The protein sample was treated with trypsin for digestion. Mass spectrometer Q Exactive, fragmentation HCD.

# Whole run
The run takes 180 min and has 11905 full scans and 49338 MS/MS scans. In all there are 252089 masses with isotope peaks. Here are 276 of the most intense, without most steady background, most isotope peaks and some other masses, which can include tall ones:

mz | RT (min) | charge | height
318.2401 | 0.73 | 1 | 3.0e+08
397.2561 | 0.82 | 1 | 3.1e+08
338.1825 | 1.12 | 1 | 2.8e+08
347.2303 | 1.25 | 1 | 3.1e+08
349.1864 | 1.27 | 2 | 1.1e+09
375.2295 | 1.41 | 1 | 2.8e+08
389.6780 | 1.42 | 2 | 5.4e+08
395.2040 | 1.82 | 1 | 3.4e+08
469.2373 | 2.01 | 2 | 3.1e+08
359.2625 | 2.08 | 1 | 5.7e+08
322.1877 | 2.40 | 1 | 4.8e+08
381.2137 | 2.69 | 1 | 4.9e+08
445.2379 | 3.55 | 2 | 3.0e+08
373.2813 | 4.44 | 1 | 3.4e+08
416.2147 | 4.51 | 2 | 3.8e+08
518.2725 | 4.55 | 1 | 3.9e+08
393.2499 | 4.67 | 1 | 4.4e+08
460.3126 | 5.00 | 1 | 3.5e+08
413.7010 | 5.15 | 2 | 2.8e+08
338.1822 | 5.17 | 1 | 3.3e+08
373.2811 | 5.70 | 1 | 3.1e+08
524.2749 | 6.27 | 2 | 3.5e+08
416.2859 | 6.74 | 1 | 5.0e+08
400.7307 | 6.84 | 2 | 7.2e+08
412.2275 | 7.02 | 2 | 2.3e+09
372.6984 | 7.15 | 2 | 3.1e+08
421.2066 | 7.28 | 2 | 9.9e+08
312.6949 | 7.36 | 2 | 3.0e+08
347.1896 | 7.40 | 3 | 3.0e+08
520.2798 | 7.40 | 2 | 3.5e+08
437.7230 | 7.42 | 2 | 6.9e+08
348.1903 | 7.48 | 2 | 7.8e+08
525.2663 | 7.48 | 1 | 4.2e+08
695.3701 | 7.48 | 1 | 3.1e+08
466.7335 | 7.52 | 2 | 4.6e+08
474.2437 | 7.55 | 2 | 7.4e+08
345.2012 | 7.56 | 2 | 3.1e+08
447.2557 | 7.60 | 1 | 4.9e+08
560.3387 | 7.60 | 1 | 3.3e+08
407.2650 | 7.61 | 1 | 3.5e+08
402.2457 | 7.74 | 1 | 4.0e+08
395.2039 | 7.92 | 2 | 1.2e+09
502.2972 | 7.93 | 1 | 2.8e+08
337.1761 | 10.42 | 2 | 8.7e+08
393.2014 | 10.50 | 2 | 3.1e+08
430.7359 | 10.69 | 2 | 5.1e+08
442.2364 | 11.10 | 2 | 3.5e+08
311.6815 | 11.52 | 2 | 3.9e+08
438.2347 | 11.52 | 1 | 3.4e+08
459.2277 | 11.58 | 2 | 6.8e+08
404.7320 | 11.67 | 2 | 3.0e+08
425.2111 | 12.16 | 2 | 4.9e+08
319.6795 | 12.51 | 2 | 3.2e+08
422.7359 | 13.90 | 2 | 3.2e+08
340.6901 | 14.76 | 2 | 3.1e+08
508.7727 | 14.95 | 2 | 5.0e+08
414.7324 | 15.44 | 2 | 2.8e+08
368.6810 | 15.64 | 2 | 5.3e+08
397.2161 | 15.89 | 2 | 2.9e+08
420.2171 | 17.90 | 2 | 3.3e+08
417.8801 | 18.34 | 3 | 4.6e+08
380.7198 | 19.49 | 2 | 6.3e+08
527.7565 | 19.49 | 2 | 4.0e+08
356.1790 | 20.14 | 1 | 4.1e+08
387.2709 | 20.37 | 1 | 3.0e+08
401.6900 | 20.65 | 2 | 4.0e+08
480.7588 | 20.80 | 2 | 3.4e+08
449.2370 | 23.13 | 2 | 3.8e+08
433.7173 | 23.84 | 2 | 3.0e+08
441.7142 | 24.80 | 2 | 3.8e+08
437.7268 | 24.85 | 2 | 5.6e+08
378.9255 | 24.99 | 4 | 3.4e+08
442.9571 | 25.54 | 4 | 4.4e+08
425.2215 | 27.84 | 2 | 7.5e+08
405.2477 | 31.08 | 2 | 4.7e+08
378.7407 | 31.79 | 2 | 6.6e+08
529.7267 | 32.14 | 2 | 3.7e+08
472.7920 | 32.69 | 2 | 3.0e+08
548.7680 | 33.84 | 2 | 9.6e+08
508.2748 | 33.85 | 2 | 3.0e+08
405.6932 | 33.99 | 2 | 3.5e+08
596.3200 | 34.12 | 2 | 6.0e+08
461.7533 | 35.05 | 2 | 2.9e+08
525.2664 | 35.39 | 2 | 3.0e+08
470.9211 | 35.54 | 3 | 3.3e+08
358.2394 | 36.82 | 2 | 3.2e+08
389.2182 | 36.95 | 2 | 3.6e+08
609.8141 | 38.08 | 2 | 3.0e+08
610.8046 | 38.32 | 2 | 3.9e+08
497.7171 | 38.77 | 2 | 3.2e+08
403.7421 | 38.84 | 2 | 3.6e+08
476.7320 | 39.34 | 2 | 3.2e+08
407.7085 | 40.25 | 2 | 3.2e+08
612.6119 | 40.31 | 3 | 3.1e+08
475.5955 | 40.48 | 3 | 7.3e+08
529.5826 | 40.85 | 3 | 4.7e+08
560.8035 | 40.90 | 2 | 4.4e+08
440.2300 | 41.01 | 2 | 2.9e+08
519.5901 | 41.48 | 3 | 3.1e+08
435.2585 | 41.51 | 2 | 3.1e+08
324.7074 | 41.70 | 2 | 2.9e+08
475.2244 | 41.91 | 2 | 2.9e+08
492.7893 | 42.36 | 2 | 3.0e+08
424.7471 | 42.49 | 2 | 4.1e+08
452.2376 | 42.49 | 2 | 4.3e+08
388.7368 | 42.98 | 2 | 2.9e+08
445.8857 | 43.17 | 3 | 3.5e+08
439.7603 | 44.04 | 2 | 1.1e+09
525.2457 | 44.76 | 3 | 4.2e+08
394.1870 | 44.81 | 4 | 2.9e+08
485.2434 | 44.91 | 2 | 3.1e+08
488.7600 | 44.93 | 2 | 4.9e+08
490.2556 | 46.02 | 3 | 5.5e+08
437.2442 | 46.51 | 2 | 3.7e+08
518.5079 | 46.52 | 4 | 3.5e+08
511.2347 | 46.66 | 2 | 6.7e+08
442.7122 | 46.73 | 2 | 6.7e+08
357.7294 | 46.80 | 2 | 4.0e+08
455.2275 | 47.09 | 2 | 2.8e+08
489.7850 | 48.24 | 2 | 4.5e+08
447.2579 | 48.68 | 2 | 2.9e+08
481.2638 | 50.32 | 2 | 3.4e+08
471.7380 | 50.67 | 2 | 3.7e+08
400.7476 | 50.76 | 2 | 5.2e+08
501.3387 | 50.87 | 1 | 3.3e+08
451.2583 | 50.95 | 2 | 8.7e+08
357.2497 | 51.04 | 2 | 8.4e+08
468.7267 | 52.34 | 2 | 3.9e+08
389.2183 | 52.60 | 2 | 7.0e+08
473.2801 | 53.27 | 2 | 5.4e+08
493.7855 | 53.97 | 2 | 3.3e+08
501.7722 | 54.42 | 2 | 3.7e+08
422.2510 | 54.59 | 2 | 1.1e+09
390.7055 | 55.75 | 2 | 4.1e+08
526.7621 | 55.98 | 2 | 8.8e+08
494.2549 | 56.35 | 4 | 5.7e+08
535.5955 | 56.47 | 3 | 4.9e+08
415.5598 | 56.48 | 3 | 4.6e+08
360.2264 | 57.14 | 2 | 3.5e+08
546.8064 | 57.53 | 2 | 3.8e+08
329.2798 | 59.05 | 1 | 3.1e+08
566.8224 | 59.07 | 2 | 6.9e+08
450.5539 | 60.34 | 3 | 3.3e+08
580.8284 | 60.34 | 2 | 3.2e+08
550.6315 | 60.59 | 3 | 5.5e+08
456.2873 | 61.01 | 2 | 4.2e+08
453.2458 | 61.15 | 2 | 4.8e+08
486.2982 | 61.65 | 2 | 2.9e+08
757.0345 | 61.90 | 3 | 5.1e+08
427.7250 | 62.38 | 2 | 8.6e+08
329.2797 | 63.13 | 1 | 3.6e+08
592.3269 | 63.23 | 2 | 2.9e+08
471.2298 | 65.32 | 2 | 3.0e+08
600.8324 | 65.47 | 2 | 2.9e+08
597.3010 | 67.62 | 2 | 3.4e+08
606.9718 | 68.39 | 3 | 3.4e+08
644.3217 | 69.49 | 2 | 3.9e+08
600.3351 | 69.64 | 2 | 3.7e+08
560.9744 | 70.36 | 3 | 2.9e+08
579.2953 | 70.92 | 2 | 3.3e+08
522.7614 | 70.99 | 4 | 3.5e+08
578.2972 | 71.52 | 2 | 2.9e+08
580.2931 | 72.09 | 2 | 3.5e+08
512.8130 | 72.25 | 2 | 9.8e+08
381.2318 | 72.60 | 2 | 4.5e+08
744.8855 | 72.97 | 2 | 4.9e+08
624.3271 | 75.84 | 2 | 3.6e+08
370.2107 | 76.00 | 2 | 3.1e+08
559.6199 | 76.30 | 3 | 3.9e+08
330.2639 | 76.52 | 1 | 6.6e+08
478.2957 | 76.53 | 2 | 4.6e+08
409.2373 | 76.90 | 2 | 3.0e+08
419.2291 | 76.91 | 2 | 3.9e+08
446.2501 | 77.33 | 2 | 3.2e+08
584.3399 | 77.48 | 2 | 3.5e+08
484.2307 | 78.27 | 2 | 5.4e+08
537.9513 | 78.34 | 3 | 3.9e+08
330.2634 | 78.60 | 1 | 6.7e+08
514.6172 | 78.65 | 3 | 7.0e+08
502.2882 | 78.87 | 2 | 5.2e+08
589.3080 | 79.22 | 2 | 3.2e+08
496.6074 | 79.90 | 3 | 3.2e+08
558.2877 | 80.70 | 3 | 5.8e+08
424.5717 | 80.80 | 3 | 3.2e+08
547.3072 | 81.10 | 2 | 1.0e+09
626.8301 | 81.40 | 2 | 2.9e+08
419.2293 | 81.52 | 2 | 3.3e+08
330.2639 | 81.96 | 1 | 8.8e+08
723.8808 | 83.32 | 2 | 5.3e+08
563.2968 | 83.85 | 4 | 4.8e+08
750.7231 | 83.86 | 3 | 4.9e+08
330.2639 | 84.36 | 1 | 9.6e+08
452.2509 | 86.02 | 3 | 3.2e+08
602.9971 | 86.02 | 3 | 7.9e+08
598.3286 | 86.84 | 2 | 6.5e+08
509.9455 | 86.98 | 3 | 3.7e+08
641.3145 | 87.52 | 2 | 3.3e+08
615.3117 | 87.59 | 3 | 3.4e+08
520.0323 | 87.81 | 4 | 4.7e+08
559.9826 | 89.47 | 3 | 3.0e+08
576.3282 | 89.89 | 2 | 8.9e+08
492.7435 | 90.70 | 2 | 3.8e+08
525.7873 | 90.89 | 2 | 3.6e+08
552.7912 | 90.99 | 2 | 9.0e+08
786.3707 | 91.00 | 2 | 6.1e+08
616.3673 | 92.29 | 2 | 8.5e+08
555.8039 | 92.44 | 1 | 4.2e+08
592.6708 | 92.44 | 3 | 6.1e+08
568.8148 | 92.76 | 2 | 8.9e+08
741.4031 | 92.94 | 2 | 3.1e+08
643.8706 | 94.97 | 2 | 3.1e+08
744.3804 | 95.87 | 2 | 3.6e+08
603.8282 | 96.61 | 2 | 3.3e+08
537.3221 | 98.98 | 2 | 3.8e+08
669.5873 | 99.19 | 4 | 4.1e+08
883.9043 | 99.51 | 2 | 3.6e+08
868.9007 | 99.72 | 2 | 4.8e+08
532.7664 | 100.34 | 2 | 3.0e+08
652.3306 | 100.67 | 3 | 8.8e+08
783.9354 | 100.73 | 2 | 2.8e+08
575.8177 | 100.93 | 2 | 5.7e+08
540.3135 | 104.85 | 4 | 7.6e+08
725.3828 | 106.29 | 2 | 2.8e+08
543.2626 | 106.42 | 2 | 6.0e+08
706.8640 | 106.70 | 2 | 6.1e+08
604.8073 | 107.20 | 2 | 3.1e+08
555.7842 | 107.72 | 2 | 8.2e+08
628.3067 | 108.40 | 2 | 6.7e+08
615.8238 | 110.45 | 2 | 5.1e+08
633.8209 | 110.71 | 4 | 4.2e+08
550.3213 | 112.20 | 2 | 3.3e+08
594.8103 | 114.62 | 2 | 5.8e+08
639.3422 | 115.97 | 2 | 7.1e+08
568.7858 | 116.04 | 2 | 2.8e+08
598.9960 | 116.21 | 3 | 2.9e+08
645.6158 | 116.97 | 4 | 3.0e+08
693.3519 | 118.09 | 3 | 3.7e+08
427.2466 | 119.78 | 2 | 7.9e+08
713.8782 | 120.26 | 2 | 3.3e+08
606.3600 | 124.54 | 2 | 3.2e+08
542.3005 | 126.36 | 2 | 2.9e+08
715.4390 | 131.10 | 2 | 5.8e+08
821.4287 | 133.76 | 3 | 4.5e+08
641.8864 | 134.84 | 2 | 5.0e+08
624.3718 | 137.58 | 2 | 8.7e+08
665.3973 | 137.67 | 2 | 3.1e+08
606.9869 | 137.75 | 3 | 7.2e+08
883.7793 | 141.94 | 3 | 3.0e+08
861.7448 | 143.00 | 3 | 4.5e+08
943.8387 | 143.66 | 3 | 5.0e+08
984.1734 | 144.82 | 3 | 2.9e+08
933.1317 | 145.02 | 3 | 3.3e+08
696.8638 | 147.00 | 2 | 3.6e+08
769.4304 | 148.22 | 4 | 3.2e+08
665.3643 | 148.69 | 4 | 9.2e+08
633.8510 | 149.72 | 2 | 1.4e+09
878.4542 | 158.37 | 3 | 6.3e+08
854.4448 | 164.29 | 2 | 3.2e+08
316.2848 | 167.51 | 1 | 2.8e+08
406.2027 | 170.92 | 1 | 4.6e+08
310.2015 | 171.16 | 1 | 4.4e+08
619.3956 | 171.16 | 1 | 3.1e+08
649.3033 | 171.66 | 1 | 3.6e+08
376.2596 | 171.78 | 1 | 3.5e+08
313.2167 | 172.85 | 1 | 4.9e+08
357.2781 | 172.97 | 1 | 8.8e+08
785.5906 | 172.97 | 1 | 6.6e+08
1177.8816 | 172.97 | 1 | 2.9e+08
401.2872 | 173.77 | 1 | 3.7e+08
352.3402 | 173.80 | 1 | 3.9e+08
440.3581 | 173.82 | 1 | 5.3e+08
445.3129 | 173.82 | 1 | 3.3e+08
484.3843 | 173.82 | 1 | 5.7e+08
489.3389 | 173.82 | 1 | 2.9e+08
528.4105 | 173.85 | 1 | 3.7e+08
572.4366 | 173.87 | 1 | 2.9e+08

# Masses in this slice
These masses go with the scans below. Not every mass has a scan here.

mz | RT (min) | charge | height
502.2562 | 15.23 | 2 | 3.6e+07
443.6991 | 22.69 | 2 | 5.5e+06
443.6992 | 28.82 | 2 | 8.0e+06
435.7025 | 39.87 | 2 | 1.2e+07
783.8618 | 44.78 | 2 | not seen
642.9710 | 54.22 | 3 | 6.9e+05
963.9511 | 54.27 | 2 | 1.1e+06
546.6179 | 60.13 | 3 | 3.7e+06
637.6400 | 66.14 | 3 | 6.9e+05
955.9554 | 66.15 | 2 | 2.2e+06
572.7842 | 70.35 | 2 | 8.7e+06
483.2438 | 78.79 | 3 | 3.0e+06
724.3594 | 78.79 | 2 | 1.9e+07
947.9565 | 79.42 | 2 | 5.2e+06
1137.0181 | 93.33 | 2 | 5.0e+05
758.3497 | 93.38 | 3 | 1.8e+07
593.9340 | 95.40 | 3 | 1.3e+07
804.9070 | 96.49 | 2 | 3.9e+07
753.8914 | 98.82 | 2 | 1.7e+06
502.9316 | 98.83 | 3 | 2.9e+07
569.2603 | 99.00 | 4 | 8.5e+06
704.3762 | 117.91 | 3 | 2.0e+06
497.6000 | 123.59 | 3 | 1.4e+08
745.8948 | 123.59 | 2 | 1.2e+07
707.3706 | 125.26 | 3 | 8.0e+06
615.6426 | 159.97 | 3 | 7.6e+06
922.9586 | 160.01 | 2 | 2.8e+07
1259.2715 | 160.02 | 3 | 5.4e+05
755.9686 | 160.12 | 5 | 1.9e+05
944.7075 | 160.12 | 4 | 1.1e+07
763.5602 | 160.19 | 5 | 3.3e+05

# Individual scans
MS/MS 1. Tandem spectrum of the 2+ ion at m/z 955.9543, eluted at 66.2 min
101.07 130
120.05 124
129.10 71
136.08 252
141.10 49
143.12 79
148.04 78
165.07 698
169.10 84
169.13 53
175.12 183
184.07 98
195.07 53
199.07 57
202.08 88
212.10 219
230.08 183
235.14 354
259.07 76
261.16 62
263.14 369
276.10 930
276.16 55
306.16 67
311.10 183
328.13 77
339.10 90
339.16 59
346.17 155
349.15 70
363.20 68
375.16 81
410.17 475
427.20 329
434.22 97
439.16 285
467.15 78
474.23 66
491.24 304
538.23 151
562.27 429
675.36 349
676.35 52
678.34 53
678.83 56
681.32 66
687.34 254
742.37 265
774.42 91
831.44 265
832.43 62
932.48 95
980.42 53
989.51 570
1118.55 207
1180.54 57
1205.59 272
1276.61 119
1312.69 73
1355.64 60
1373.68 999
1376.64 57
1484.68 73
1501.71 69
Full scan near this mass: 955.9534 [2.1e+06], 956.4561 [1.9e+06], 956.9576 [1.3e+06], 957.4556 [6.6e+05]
Putative peptide: VYM[+15.9949]QPASEGTGVIAGGAMR (confidence 99%)
Fragment assignments:
mz,ion
1373.68,y15
276.10,internal M[+15.9949]Q
989.51,y11
410.17,b3
562.27,y6
263.14,b2
235.14,a2
675.36,y7
491.24,y5
439.16,internal YM[+15.9949]Q
1205.59,y13
742.37,y16-18^2
831.44,y9
687.34,y15^2
136.08,immonium Y
1118.55,y12
175.12,y1
311.10,internal YM[+15.9949]
346.17,b3-64
538.23,b4
101.07,immonium Q
434.22,y4
774.42,y8
169.10,internal PA
306.16,y2
474.23,b4-64
678.83,y15-17^2
678.34,y15-18^2
141.10,internal PA-28

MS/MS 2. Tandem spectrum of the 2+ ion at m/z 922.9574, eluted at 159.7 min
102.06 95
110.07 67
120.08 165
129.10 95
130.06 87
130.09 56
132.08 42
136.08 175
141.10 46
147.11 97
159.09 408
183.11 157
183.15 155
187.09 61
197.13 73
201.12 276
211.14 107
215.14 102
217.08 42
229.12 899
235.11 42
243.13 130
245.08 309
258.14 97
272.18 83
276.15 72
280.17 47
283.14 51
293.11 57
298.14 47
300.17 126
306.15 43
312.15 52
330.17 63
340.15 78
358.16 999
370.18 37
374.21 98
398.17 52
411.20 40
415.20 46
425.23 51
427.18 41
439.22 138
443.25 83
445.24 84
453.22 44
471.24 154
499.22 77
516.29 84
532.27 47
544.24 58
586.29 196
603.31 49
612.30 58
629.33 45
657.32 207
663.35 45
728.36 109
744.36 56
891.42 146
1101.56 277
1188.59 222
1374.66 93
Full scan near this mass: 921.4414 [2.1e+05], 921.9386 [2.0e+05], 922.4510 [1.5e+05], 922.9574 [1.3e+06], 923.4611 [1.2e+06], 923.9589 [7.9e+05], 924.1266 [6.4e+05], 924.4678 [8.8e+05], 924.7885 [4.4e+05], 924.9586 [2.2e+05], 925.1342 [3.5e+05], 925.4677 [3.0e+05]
Putative peptide: LDELWSPIYAAFYEK (confidence 99%)
Fragment assignments:
mz,ion
358.16,b3
229.12,b2
159.09,immonium W
245.08,internal DE
1101.56,y9
201.12,a2
1188.59,b10
657.32,b5
586.29,y4
136.08,immonium Y
120.08,immonium F
183.15,internal PI-28
471.24,b4
891.42,y7
439.22,y3
243.13,internal EL
300.17,internal LW
728.36,y6
211.14,internal PI
215.14,internal EL-28
374.21,internal PIY
258.14,y2-18
147.11,y1
129.10,y1-18
102.06,immonium E
1374.66,y11
445.24,internal PIYA
272.18,internal LW-28
443.25,a4
340.15,b3-18
276.15,y2
330.17,a3
544.24,internal DELW
293.11,internal YE
744.36,b6
130.09,y1-17
629.33,a5
663.35,internal PIYAAF
306.15,internal YAA
217.08,internal DE-28
235.11,internal YA

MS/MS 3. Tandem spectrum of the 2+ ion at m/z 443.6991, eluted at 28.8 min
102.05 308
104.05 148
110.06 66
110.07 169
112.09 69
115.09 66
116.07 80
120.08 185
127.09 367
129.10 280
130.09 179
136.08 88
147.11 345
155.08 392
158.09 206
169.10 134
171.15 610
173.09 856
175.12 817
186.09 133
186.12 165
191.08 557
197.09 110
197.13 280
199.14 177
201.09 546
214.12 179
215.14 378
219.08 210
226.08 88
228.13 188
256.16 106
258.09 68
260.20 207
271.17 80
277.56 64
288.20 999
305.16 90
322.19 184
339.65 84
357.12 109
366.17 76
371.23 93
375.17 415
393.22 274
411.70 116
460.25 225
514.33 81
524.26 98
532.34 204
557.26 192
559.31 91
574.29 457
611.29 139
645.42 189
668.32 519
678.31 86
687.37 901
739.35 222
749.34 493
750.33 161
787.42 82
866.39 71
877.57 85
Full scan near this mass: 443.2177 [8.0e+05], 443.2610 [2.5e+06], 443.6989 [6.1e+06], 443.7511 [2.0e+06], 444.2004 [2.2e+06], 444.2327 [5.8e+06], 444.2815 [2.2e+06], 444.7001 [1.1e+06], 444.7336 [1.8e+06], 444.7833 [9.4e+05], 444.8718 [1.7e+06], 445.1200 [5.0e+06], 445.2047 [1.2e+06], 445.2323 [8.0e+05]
Putative peptide: M[+15.9949]AGSMAFR (confidence 99%)
Fragment assignments:
mz,ion
175.12,y1
191.08,a2
668.32,y6
155.08,b2-64
393.22,y3
739.35,y7
219.08,b2
158.09,y1-17
120.08,immonium F
322.19,y2
104.05,immonium M
611.29,y5
411.70,parent-64^2
524.26,y4
305.16,y2-17
112.09,immonium R-17
258.09,b3-18

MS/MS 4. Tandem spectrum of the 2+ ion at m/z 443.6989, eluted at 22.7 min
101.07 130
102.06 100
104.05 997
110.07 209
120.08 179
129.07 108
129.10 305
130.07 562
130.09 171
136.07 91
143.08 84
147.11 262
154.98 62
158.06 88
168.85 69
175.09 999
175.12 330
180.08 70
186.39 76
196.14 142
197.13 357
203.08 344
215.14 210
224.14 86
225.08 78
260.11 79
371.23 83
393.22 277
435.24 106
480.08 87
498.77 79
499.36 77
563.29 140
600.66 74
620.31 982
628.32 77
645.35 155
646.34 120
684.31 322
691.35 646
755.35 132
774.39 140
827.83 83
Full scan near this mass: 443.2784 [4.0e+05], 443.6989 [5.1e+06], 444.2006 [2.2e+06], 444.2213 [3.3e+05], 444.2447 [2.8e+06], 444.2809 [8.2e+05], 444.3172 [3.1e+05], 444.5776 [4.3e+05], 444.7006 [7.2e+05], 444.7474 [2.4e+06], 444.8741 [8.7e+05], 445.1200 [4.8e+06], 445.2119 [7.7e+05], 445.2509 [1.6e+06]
Putative peptide: MAGSM[+15.9949]AFR (confidence 98%)
Fragment assignments:
mz,ion
175.09,a2
104.05,immonium M
620.31,y6-64
691.35,y7-64
203.08,b2
175.12,y1
684.31,y6
393.22,y3
120.08,immonium F
755.35,y7
260.11,b3

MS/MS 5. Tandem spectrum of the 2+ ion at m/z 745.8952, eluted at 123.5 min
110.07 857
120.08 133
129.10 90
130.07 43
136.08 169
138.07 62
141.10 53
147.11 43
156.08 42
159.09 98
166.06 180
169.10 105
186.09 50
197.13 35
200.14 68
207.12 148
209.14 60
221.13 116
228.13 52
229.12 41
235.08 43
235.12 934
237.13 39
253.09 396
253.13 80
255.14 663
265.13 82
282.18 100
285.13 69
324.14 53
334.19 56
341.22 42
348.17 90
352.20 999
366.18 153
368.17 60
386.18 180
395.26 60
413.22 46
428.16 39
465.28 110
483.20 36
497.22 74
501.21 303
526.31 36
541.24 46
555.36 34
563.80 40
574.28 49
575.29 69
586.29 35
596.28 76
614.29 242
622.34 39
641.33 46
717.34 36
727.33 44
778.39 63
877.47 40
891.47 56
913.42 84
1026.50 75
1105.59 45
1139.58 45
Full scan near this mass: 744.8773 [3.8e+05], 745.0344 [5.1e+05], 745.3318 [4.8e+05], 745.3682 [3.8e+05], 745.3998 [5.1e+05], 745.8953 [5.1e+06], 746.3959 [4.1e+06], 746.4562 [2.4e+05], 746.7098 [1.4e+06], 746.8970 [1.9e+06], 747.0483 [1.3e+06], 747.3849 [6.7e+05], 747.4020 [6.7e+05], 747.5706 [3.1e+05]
Putative peptide: TFHDLMPAILPHV (confidence 99%)
Fragment assignments:
mz,ion
352.20,y3
235.12,internal PH
110.07,immonium H
255.14,y2
253.09,internal HD
501.21,b4
614.29,b5
386.18,b3
366.18,internal HDL
207.12,internal PH-28
120.08,immonium F
221.13,a2
465.28,y4
169.10,internal PA
282.18,internal PAI
913.42,b8
596.28,b5-18
1026.50,b9
497.22,internal HDLM
285.13,internal FH
368.17,b3-18
395.26,internal PAIL
334.19,y3-18
141.10,internal PA-28
413.22,internal LMPA
1139.58,b10
1105.59,y10
727.33,b6-18
229.12,internal DL
237.13,y2-18
483.20,b4-18
586.29,a5

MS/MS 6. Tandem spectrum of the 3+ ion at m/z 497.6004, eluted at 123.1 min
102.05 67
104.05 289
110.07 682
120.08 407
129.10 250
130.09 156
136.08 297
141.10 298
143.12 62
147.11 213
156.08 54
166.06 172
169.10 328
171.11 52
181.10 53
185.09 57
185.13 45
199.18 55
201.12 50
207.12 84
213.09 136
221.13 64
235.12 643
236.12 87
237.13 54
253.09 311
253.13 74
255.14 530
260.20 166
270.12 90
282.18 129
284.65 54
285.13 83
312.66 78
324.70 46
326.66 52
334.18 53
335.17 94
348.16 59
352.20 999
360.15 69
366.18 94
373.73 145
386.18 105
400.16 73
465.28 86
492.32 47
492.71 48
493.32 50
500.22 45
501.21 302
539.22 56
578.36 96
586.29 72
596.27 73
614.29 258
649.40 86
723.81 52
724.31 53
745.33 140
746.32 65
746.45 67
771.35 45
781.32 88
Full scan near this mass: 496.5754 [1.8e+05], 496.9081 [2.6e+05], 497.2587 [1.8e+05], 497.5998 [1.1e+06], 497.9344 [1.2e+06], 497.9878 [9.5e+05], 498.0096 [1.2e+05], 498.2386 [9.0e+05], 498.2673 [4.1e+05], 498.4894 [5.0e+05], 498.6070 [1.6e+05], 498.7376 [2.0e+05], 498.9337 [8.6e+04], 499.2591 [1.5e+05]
Same neutral mass as scan 5, in a different charge state and at about the same time. Recurring here: that scan's b3, b4, b5, y2, y3 and y4.
Putative peptide: TFHDLMPAILPHV (confidence 99%)
Fragment assignments:
mz,ion
352.20,y3
110.07,immonium H
235.12,internal PH
255.14,y2
120.08,immonium F
169.10,internal PA
253.09,internal HD
501.21,b4
141.10,internal PA-28
104.05,immonium M
614.29,b5
373.73,y7^2
745.33,b6
282.18,internal PAI
386.18,b3
578.36,y5
366.18,internal HDL
236.12,internal PH+i
649.40,y6
465.28,y4
207.12,internal PH-28
285.13,internal FH
596.27,b5-18
400.16,internal FHD
586.29,a5
746.45,y7
221.13,a2
237.13,y2-18
334.18,y3-18
185.13,internal AI

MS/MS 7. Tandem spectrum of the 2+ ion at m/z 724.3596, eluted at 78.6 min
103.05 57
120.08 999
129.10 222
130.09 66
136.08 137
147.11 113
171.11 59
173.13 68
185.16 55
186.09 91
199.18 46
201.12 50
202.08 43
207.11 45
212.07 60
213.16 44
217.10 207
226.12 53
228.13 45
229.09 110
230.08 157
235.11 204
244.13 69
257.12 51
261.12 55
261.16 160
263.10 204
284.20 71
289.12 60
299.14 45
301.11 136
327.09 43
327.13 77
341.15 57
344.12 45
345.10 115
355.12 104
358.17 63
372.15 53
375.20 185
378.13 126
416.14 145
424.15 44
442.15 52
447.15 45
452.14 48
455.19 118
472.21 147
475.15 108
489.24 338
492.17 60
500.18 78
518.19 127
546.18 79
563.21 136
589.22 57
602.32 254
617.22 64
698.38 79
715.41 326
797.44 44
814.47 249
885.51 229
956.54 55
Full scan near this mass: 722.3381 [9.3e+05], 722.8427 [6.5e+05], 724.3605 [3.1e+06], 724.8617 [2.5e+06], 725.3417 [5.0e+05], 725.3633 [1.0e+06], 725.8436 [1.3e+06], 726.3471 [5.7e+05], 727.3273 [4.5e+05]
Putative peptide: FDDNAAVLLNNNK (confidence 99%)
Fragment assignments:
mz,ion
120.08,immonium F
489.24,y4
715.41,y6
602.32,y5
814.47,y7
885.51,y8
129.10,y1-18
263.10,b2
235.11,a2
375.20,y3
261.16,y2
230.08,internal DN
472.21,y4-17
416.14,internal DDNA
301.11,internal DNA
563.21,b5
378.13,b3
345.10,internal DDN
147.11,y1
229.09,internal NN
475.15,b4-17
186.09,internal NA
546.18,b5-17
698.38,y6-17
284.20,internal AVL
244.13,y2-17
130.09,y1-17
617.22,b6-17
358.17,y3-17
492.17,b4
171.11,internal AV
185.16,internal VL-28
956.54,y9
372.15,internal DNAA
257.12,internal NAA
228.13,internal LN
213.16,internal VL
797.44,y7-17
202.08,internal DN-28

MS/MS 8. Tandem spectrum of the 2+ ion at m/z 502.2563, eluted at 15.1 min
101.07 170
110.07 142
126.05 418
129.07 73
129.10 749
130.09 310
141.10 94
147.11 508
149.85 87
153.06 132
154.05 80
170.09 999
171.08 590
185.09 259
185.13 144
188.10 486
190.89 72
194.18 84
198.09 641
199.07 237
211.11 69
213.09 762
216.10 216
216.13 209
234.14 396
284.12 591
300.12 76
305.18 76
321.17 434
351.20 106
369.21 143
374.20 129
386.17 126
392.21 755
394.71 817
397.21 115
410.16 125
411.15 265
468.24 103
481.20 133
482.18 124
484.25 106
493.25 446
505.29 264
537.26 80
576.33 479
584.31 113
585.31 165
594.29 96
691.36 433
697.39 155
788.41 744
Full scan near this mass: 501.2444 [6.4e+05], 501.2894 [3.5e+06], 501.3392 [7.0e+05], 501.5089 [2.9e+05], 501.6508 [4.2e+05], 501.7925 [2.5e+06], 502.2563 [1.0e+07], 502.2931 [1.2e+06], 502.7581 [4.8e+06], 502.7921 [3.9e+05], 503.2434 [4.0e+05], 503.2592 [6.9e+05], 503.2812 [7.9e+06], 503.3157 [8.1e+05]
Putative peptide: QSPDAIASSK (confidence 99%)
Fragment assignments:
mz,ion
394.71,y8^2
213.09,internal PD
392.21,y4
129.10,y1-18
788.41,y8
198.09,b2-18
284.12,internal PDA
147.11,y1
188.10,a2
576.33,y6
493.25,parent-18^2
321.17,y3
691.36,y7
234.14,y2
130.09,y1-17
411.15,b4-17
505.29,y5
185.09,internal SP
199.07,b2-17
216.10,b2
216.13,y2-18
101.07,a1
185.13,internal AI
481.20,b5-18
374.20,y4-18
410.16,b4-18
482.18,b5-17
397.21,internal PDAI
468.24,internal PDAIA
594.29,b6-18
300.12,internal SPD

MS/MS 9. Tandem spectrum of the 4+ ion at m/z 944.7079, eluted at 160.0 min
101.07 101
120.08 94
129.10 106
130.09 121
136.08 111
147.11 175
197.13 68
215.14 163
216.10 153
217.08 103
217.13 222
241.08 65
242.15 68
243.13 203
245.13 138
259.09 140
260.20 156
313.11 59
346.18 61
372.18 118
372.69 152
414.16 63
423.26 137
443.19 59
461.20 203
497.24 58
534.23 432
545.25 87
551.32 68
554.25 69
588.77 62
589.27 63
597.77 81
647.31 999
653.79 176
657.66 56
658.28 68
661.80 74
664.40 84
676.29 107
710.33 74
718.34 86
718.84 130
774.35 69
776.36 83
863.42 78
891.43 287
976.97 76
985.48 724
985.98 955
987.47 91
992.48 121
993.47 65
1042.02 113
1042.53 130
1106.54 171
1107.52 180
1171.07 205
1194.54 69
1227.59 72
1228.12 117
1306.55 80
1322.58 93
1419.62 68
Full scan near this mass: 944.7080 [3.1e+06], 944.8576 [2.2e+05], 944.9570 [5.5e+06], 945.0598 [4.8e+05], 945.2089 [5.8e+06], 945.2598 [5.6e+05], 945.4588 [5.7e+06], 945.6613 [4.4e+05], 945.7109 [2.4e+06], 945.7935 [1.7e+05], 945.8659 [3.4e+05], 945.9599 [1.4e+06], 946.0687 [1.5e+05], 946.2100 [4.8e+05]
Putative peptide: DRFDLPFSDTQLEELPFYRPDENSAEIQYLK (confidence 99%)
Fragment assignments:
mz,ion
647.31,b5
985.98,y16^2+i
985.48,y16^2
534.23,b4
891.43,b7
217.13,internal PF-28
1171.07,y19^2
243.13,internal LE
1107.52,b18^2
147.11,y1
1106.54,y18^2
215.14,internal LE-28
260.20,y2
372.69,b6^2
259.09,internal EE
245.13,internal PF
423.26,y3
718.84,b12^2+i
130.09,y1-17
372.18,internal LEE
1042.02,y17^2
136.08,immonium Y
676.29,internal PFSDTQ
129.10,y1-18
217.08,internal DT
101.07,immonium Q
120.08,immonium F
1322.58,b11
718.34,b12^2
664.40,y5
776.36,internal PFYRPD
597.77,b10^2
863.42,y14^2
976.97,y16-17^2
661.80,b11^2
1227.59,y20^2
1194.54,b10
774.35,b13-17^2
551.32,y4
242.15,internal QL
241.08,internal EE-18
589.27,b10-18^2+i
588.77,b10-18^2

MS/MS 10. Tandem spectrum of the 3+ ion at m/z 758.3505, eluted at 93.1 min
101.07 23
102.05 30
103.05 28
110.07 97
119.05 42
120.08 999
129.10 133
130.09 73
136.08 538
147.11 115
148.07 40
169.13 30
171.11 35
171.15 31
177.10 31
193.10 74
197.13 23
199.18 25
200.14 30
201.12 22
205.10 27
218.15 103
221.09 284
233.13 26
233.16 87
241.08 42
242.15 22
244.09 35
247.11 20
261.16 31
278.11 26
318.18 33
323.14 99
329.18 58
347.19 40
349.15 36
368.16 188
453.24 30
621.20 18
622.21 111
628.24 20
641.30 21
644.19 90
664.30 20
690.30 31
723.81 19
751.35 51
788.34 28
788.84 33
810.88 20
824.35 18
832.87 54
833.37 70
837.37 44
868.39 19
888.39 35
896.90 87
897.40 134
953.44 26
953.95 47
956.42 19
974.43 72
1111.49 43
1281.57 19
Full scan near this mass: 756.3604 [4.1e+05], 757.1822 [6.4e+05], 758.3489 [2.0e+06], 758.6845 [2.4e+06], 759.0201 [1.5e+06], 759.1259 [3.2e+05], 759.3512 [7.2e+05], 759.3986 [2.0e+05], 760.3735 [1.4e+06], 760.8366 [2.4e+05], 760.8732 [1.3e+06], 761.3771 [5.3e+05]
Putative peptide: YGFLGAYGYGLHHFNNDEAK (confidence 99%)
Fragment assignments:
mz,ion
120.08,immonium F
136.08,immonium Y
221.09,b2
368.16,b3
897.40,b16-18^2
129.10,y1-18
147.11,y1
218.15,y2
110.07,immonium H
233.16,internal FL-28
896.90,y16^2
193.10,a2
130.09,y1-17
974.43,y8
833.37,y14^2+i
329.18,y3-18
832.87,y14^2
751.35,y13^2
837.37,y7
1111.49,y9
347.19,y3
349.15,internal GAYG
171.11,internal LG
888.39,y16-17^2
318.18,internal GFL
177.10,internal GF-28
690.30,y6
261.16,internal FL
200.14,y2-18
102.05,immonium E
205.10,internal GF
278.11,internal GYG
953.44,y17^2
201.12,y2-17
242.15,internal LGA
641.30,y11^2
956.42,y8-18
868.39,y15^2
824.35,y14-17^2

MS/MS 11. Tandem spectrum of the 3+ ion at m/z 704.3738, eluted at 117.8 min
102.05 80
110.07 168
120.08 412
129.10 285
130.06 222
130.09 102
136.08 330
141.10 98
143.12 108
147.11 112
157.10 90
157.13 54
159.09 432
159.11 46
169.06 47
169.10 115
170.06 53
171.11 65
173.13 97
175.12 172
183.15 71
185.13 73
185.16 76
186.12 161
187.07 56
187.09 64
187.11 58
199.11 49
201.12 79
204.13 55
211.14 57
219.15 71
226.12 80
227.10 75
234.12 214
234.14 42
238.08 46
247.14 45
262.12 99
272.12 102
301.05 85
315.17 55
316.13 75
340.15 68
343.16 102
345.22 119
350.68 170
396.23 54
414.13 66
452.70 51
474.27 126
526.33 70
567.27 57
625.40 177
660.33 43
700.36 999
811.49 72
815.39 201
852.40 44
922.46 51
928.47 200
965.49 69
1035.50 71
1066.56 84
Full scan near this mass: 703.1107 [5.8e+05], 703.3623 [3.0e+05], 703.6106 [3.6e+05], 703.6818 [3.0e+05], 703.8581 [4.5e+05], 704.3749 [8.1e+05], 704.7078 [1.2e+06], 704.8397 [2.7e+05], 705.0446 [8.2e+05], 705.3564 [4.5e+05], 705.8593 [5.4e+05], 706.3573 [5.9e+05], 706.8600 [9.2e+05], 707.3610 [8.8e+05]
Putative peptide: GIK[+57.0215]GLVWEGSVLDPEEGIR (confidence 70%) or anything else (confidence 30%)
Fragment assignments:
mz,ion
700.36,y6
159.09,immonium W
815.39,y7
928.47,y8
625.40,b6
175.12,y1
350.68,y6^2
474.27,y4
345.22,y3
143.12,a2
1066.56,b10-18
102.05,immonium E
526.33,b5
171.11,b2
396.23,b4-17

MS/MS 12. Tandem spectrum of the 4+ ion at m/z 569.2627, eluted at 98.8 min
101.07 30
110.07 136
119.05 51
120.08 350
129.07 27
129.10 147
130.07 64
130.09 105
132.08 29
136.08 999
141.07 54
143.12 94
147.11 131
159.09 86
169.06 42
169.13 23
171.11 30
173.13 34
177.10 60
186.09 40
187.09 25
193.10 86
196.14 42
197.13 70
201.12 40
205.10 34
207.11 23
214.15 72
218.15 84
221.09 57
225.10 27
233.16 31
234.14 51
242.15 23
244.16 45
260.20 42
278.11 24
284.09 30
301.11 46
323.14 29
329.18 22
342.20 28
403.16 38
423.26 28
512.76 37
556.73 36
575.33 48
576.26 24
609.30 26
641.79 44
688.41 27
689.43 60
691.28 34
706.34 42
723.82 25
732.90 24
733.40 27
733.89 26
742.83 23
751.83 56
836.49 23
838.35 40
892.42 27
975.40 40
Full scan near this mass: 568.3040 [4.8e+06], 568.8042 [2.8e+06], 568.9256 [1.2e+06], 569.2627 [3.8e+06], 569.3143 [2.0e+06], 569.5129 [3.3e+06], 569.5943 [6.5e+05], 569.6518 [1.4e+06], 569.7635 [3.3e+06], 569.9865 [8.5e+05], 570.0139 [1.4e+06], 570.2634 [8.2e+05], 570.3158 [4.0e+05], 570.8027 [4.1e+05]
Against scan 10, this peptide measures about 0.99 Da heavier. Recurring here: that scan's b2, y1 and y2. Moved by the same mass, divided by the ion's charge: that scan's y6 to 691.28, y7 to 838.35, y8 to 975.40, y11^2 to 641.79, y13^2 to 751.83.
Putative peptide: YGFLGAYGYGLHHFN[+0.9840]NDEAK (confidence 90%) or YGFLGAYGYGLHHFNN[+0.9840]DEAK (confidence 5%)
These differ only in where the modification sits.
Fragment assignments under the best match:
mz,ion
136.08,immonium Y
120.08,immonium F
129.10,y1-18
110.07,immonium H
147.11,y1
130.09,y1-17
143.12,internal LG-28
193.10,a2
218.15,y2
177.10,internal GF-28
221.09,b2
751.83,y13^2
641.79,y11^2
201.12,y2-17
975.40,y8
838.35,y7
556.73,y9^2
205.10,internal GF
691.28,y6
101.07,internal GA-28
171.11,internal LG
129.07,internal GA
609.30,b6
576.26,y5
278.11,internal GYG
742.83,y13-18^2
242.15,internal LGA
329.18,y3-18

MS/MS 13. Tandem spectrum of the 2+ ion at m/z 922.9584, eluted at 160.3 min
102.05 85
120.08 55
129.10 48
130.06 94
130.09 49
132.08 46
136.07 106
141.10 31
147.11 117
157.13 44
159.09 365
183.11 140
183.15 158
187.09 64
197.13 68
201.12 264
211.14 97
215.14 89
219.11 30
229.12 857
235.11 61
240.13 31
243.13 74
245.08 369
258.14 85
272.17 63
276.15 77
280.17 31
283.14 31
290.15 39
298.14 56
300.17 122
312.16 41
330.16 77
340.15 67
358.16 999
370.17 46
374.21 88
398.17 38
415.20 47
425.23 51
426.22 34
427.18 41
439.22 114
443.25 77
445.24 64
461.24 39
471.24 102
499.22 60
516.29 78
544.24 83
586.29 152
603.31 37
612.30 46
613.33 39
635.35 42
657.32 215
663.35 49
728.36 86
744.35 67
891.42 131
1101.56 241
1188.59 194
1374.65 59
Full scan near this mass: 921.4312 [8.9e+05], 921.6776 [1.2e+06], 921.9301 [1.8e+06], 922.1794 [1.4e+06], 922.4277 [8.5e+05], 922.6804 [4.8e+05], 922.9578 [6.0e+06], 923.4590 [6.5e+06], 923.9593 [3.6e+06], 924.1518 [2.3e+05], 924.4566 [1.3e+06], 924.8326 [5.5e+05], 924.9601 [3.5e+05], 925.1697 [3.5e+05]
The same precursor as scan 2. Shared peaks include scan 2's b10, y1, y2, y3, y4, y6, y7 and y9.
Putative peptide: LDELWSPIYAAFYEK (confidence 99%)
Fragment assignments:
mz,ion
358.16,b3
229.12,b2
245.08,internal DE
159.09,immonium W
201.12,a2
1101.56,y9
657.32,b5
1188.59,b10
183.15,internal PI-28
586.29,y4
891.42,y7
300.17,internal LW
147.11,y1
439.22,y3
136.07,immonium Y
471.24,b4
211.14,internal PI
215.14,internal EL-28
374.21,internal PIY
728.36,y6
258.14,y2-18
102.05,immonium E
544.24,internal DELW
276.15,y2
330.16,a3
443.25,a4
243.13,internal EL
744.35,b6
340.15,b3-18
445.24,internal PIYA
272.17,internal LW-28
235.11,internal YA
120.08,immonium F
663.35,internal PIYAAF
130.09,y1-17
129.10,y1-18
461.24,internal SPIY
290.15,internal AAF
219.11,internal AF

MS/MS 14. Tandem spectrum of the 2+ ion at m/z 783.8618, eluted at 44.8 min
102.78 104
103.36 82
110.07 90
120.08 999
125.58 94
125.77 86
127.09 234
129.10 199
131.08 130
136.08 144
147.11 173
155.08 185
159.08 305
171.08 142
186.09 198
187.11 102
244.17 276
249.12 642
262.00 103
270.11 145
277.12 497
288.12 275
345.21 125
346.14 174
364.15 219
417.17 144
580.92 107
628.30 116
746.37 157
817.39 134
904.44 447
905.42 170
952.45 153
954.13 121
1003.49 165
Putative peptide: FESAEVSASDAQTPK (confidence 99%)
Fragment assignments:
mz,ion
120.08,immonium F
249.12,a2
277.12,b2
904.44,y9
159.08,internal SA
244.17,y2
288.12,internal ESA
364.15,b3
129.10,y1-18
346.14,b3-18
147.11,y1
1003.49,y10
746.37,y7
270.11,internal ESA-18
817.39,y8
131.08,internal SA-28
345.21,y3
187.11,internal VS

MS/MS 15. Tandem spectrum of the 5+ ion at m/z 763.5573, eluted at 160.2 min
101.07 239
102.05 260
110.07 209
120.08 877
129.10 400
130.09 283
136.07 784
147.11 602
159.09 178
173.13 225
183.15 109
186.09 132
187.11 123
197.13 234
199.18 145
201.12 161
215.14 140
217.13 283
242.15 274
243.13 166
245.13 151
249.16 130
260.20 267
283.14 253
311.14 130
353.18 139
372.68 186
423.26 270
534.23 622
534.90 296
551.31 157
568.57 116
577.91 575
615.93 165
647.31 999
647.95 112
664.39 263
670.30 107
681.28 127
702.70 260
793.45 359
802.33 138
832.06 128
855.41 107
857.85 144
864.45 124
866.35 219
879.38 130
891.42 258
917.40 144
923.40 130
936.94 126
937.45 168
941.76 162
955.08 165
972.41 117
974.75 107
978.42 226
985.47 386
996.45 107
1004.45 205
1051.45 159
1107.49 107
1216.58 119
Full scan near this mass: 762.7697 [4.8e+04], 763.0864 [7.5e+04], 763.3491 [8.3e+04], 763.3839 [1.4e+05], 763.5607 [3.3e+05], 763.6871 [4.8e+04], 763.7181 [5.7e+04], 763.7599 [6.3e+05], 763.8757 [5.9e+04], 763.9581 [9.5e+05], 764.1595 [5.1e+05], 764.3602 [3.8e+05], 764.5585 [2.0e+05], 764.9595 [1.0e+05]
Putative peptide: DRFDLPFSDTQLEELPFYRPDENSAEIQYLK with a calcium ion in place of two protons (+37.947 Da) (unlocalised) (confidence 40%) or anything else (confidence 60%)
Fragment assignments:
mz,ion
647.31,b5
120.08,immonium F
136.07,immonium Y
534.23,b4
147.11,y1
129.10,y1-18
985.47,y16^2
130.09,y1-17
217.13,internal PF-28
242.15,internal QL
423.26,y3
260.20,y2
664.39,y5
102.05,immonium E
891.42,b7
283.14,internal FY-28
101.07,immonium Q
866.35,b14^2
372.68,b6^2
243.13,internal LE
955.08,b23^3
551.31,y4
245.13,internal PF
857.85,b14-17^2
215.14,internal LE-28
311.14,internal FY
936.94,y15^2

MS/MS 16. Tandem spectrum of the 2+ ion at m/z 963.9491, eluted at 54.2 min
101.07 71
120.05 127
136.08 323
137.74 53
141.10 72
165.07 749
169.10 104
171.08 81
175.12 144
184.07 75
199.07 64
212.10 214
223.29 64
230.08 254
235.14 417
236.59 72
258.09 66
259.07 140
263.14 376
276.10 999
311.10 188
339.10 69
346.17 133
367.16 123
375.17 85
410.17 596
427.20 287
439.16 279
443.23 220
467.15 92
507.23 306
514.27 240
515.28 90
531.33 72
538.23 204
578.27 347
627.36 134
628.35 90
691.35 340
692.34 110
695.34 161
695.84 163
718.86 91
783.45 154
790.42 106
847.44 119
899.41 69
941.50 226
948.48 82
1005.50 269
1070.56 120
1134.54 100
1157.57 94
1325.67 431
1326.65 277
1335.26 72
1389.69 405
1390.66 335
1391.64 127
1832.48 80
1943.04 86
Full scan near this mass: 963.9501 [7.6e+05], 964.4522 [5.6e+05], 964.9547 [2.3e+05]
Compared with scan 1, the neutral mass is about 15.99 Da heavier. Shared peaks include that scan's b2, b3, b4 and y1. Moved by the same mass: scan 1's y5 to 507.23, y6 to 578.27, y7 to 691.35, y8 to 790.42, y9 to 847.44.
Putative peptide: VYM[+15.9949]QPASEGTGVIAGGAM[+15.9949]R (confidence 99%)
Fragment assignments:
mz,ion
276.10,internal GAM[+15.9949]
410.17,b3
1325.67,y15-64
235.14,a2
1389.69,y15
263.14,b2
578.27,y6
691.35,y7
136.08,immonium Y
507.23,y5
439.16,internal YM[+15.9949]Q
1005.50,y11
514.27,y6-64
443.23,y5-64
538.23,b4
695.84,y15^2+i
695.34,y15^2
175.12,y1
346.17,b3-64
1070.56,y12-64
847.44,y9
790.42,y8
1134.54,y12
948.48,y10
101.07,immonium Q

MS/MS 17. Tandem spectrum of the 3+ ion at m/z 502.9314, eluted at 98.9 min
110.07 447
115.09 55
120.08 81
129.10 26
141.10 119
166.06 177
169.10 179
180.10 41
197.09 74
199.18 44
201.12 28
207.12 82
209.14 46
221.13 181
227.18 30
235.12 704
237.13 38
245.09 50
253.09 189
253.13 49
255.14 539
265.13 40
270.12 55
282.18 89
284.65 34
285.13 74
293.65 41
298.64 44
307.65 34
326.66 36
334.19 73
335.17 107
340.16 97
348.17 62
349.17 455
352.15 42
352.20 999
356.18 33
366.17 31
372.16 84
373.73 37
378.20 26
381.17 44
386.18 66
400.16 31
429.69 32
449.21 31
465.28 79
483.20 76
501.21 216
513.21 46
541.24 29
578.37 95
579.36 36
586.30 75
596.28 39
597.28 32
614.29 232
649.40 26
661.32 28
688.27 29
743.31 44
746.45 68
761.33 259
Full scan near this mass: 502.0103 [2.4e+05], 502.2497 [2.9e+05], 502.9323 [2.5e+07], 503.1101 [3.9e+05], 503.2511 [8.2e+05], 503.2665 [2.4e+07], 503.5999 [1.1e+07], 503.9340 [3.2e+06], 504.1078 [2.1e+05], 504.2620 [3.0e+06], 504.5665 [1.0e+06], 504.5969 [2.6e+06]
Compared with scan 6, this peptide measures about 15.99 Da heavier. Recurring here: scan 6's b5, y2, y3, y4, y5, y6, y7 and y7^2. Moved by the same mass: scan 6's b6 to 761.33.
Putative peptide: TFHDLM[+15.9949]PAILPHV (confidence 99%)
Fragment assignments:
mz,ion
352.20,y3
235.12,internal PH
255.14,y2
110.07,immonium H
761.33,b6
614.29,b5
501.21,b4
253.09,internal HD
221.13,a2
169.10,internal PA
141.10,internal PA-28
578.37,y5
282.18,internal PAI
372.16,b6-18^2
207.12,internal PH-28
120.08,immonium F
465.28,y4
483.20,b4-18
586.30,a5
285.13,internal FH
334.19,y3-18
746.45,y7
386.18,b3
245.09,internal M[+15.9949]P
513.21,internal HDLM[+15.9949]
298.64,b5-18^2
381.17,b6^2
199.18,internal IL-28
743.31,b6-18
596.28,b5-18
237.13,y2-18
373.73,y7^2
307.65,b5^2
429.69,b7^2
366.17,internal HDL
227.18,internal IL
649.40,y6

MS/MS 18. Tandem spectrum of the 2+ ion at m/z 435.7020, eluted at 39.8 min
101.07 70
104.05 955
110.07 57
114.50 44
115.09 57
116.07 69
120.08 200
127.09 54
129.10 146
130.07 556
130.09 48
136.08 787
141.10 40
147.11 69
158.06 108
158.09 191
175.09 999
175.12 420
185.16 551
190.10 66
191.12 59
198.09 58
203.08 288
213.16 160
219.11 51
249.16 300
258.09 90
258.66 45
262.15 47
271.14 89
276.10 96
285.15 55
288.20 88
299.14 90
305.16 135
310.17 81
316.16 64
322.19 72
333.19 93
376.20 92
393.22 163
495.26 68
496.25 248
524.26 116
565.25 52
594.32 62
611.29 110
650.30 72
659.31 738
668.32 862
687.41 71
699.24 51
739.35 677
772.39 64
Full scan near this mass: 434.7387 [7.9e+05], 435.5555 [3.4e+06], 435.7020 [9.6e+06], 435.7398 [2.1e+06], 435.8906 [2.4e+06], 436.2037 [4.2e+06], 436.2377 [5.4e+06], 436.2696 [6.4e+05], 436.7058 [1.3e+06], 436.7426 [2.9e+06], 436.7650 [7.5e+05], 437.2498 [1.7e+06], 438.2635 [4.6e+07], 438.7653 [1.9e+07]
Relative to scan 4, the neutral mass is about 15.99 Da lighter. Recurring here: scan 4's b2, y1 and y3. Moved by the same mass: scan 4's y6 to 668.32, y7 to 739.35.
Putative peptide: MAGSMAFR (confidence 99%)
Fragment assignments:
mz,ion
175.09,a2
104.05,immonium M
668.32,y6
739.35,y7
175.12,y1
203.08,b2
120.08,immonium F
158.09,y1-17
393.22,y3
305.16,y2-17
524.26,y4
611.29,y5
276.10,internal GSM
376.20,y3-17
258.09,internal GSM-18
322.19,y2
650.30,y6-18
191.12,internal AF-28
219.11,internal AF

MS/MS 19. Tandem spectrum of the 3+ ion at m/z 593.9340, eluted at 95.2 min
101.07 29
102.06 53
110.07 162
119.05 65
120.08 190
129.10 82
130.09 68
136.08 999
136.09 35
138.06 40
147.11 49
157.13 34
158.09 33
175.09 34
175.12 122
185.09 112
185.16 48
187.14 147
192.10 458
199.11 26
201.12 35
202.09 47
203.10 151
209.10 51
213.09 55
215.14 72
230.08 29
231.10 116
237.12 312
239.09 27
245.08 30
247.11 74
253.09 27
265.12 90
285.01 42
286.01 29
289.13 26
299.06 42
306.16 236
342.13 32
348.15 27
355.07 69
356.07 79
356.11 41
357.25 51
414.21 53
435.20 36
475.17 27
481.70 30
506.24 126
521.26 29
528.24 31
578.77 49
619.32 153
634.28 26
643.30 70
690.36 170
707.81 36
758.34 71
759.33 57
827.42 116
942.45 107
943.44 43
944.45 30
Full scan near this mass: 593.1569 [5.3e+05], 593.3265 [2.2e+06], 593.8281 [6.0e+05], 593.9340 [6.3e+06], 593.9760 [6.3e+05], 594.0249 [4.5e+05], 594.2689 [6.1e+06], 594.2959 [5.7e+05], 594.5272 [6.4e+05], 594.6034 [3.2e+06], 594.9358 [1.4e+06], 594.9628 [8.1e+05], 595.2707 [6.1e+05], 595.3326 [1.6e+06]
Putative peptide: YTTEEDVDHAIAEMR (confidence 99%)
Fragment assignments:
mz,ion
136.08,immonium Y
237.12,a2
306.16,y2
690.36,y6
110.07,immonium H
619.32,y5
203.10,internal TT
506.24,y4
175.12,y1
827.42,y7
231.10,internal TE
185.09,internal TT-18
942.45,y8
265.12,b2
247.11,b2-18
758.34,y13^2
643.30,y11^2
213.09,internal TE-18
102.06,immonium E
414.21,y7^2
209.10,internal HA
578.77,y10^2
435.20,y3
707.81,y12^2
158.09,y1-17
245.08,internal ED
521.26,y9^2
348.15,b3-18
475.17,internal TEED
253.09,internal DH
289.13,y2-17
634.28,y11-18^2

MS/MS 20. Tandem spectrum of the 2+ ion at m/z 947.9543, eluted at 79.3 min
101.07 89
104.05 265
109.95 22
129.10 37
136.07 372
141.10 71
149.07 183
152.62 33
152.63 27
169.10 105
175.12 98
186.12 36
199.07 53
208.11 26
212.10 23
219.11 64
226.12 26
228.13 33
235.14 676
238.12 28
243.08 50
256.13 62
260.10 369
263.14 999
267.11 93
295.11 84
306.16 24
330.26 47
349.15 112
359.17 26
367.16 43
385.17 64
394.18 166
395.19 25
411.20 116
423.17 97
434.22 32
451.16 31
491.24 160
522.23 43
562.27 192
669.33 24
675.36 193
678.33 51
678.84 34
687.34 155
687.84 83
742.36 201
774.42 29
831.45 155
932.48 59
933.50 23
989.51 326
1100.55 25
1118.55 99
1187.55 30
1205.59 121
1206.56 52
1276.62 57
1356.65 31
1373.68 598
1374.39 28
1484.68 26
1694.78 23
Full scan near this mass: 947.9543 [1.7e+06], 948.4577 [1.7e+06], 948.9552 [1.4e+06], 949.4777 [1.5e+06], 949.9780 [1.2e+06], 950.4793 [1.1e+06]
Against scan 1, the neutral mass is about 16.00 Da lighter. The peaks in common include scan 1's y7, y8, y9, y11, y12, y13, y15 and y15^2. Moved by the same mass: scan 1's b3 to 394.18, b4 to 522.23.
Putative peptide: VYMQPASEGTGVIAGGAMR (confidence 99%)
Fragment assignments:
mz,ion
263.14,b2
235.14,a2
1373.68,y15
136.07,immonium Y
260.10,internal MQ
989.51,y11
104.05,immonium M
742.36,y16-18^2
675.36,y7
562.27,y6
394.18,b3
491.24,y5
831.45,y9
687.34,y15^2
1205.59,y13
169.10,internal PA
1118.55,y12
175.12,y1
423.17,internal YMQ
267.11,internal YM-28
101.07,immonium Q
295.11,internal YM
141.10,internal PA-28
385.17,internal PASE
256.13,internal PAS
1276.62,y14
678.33,y15-18^2
522.23,b4
434.22,y4
1356.65,y15-17
774.42,y8
238.12,internal PAS-18
226.12,internal QP
1100.55,y12-18
306.16,y2

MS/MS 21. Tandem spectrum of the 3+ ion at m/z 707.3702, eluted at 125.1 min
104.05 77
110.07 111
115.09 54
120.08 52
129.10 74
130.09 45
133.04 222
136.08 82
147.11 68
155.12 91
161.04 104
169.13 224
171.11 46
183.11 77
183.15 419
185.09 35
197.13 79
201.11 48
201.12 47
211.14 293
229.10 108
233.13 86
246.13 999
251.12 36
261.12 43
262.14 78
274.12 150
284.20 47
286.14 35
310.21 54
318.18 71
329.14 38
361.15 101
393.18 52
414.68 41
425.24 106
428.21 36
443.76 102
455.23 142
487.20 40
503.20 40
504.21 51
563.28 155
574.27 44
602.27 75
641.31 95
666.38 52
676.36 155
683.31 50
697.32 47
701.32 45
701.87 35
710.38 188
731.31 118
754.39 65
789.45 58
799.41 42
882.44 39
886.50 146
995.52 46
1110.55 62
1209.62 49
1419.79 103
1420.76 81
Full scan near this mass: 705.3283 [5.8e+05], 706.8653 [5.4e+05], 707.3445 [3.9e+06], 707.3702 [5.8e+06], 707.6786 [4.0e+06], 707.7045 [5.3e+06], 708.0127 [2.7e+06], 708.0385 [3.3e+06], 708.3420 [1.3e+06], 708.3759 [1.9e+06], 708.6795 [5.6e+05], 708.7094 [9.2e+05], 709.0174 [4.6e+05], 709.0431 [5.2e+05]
Putative peptide: C[+57.0215]LSGSPVPLVDLQIWHNGK (confidence 99%)
Fragment assignments:
mz,ion
246.13,a2
183.15,internal PL-28
211.14,internal PL
169.13,internal PV-28
133.04,a1
710.38,y12^2
274.12,b2
455.23,y4
110.07,immonium H
425.24,internal PLVD
1419.79,y12
361.15,b3
641.31,y5
197.13,internal PV
183.11,internal LS-18
602.27,b6
129.10,y1-18
318.18,y3
147.11,y1
754.39,y6
1110.55,y9
310.21,internal VPL
666.38,internal PLVDLQ
683.31,b7-18
1209.62,y10
201.12,internal LS
995.52,y8
130.09,y1-17
701.32,b7
487.20,b5-18
882.44,y7
329.14,internal SGSP
701.87,y12-17^2
185.09,internal SP
Probably co-isolated: MFSHVEPYAGDPILGLMDK/3 at m/z 707.34, with y2 262.14, y3 393.18, y5 563.28, y6 676.36, b6 731.31, y7 789.45, y8 886.50

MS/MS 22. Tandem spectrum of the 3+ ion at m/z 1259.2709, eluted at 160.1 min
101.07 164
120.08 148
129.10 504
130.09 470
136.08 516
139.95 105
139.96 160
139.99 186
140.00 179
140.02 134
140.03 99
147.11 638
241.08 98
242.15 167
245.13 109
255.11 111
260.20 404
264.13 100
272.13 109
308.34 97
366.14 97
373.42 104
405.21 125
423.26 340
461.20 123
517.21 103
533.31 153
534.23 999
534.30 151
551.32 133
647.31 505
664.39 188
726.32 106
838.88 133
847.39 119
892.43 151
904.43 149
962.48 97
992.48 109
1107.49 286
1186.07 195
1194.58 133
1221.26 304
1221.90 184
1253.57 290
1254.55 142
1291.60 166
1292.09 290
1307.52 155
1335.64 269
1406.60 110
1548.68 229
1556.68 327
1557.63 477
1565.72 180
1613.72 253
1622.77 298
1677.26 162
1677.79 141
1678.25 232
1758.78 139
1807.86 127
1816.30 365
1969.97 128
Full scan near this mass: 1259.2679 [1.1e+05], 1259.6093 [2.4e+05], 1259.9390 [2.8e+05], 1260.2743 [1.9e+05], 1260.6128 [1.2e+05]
The same neutral mass as scan 9, at another charge and at about the same time. The peaks in common include scan 9's b4, b5, y1, y2, y3, y4 and y5.
Putative peptide: DRFDLPFSDTQLEELPFYRPDENSAEIQYLK (confidence 90%)
Fragment assignments:
mz,ion
534.23,b4
147.11,y1
136.08,immonium Y
647.31,b5
129.10,y1-18
130.09,y1-17
260.20,y2
423.26,y3
1292.09,b21^2+i
664.39,y5
1291.60,b21^2
101.07,immonium Q
533.31,y4-18
120.08,immonium F
551.32,y4
838.88,b14-17^2
1969.97,y16
405.21,internal IQY
847.39,b14^2
255.11,b2-17
272.13,b2
517.21,b4-17

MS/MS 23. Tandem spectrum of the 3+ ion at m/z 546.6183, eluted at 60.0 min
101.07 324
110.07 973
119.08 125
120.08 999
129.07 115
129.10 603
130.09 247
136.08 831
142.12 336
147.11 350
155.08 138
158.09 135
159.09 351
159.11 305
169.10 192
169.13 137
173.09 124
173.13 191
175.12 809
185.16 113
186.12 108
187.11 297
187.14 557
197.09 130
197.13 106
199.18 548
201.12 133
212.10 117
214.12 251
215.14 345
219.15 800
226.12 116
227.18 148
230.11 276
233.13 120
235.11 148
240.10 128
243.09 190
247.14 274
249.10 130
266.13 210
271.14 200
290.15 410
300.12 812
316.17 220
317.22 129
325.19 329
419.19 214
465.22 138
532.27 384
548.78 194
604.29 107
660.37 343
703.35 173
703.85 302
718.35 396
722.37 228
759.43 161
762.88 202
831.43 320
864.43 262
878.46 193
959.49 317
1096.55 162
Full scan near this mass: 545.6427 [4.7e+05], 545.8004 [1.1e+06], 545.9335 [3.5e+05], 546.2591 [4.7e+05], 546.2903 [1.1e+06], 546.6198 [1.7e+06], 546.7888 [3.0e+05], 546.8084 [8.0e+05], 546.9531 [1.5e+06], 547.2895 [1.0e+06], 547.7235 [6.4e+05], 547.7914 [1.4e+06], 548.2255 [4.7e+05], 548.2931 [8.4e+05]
Putative peptide: ITQAQHQLWLEDR (confidence 99%)
Fragment assignments:
mz,ion
110.07,immonium H
175.12,y1
187.14,a2
290.15,y2
718.35,y5
532.27,y4
159.09,immonium W
215.14,b2
325.19,b3-18
101.07,immonium Q
831.43,y6
959.49,y7
703.85,y11-17^2
419.19,y3
762.88,y12^2
548.78,y8^2
703.35,y11-18^2
1096.55,y8
465.22,internal QAQH
158.09,y1-17
604.29,y9-17^2
197.13,b2-18

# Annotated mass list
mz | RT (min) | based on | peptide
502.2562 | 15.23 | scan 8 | QSPDAIASSK
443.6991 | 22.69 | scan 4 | MAGSM[+15.9949]AFR
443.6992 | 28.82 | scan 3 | M[+15.9949]AGSMAFR
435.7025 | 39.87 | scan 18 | MAGSMAFR
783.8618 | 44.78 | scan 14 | FESAEVSASDAQTPK
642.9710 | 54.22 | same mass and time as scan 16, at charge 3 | VYM[+15.9949]QPASEGTGVIAGGAM[+15.9949]R
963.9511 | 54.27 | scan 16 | VYM[+15.9949]QPASEGTGVIAGGAM[+15.9949]R
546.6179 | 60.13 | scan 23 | ITQAQHQLWLEDR
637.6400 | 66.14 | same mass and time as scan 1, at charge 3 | VYM[+15.9949]QPASEGTGVIAGGAMR
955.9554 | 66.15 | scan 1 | VYM[+15.9949]QPASEGTGVIAGGAMR
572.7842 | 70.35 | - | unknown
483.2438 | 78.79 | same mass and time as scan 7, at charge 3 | FDDNAAVLLNNNK
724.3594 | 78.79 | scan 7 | FDDNAAVLLNNNK
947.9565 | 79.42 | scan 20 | VYMQPASEGTGVIAGGAMR
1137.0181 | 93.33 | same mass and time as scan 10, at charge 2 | YGFLGAYGYGLHHFNNDEAK
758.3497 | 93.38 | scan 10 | YGFLGAYGYGLHHFNNDEAK
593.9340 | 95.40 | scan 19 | YTTEEDVDHAIAEMR
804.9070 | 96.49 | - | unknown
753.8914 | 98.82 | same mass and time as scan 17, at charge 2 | TFHDLM[+15.9949]PAILPHV
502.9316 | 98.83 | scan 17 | TFHDLM[+15.9949]PAILPHV
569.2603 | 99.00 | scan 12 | YGFLGAYGYGLHHFN[+0.9840]NDEAK (site uncertain)
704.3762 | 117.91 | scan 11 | GIK[+57.0215]GLVWEGSVLDPEEGIR (uncertain)
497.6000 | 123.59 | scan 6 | TFHDLMPAILPHV
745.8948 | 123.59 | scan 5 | TFHDLMPAILPHV
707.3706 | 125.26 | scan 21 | C[+57.0215]LSGSPVPLVDLQIWHNGK
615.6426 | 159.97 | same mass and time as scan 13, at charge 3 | LDELWSPIYAAFYEK
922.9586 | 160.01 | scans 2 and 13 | LDELWSPIYAAFYEK
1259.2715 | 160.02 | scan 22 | DRFDLPFSDTQLEELPFYRPDENSAEIQYLK
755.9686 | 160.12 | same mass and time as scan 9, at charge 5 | DRFDLPFSDTQLEELPFYRPDENSAEIQYLK
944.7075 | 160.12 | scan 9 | DRFDLPFSDTQLEELPFYRPDENSAEIQYLK
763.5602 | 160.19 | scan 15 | DRFDLPFSDTQLEELPFYRPDENSAEIQYLK with a calcium ion in place of two protons (+37.947 Da) (unlocalised) (only a guess)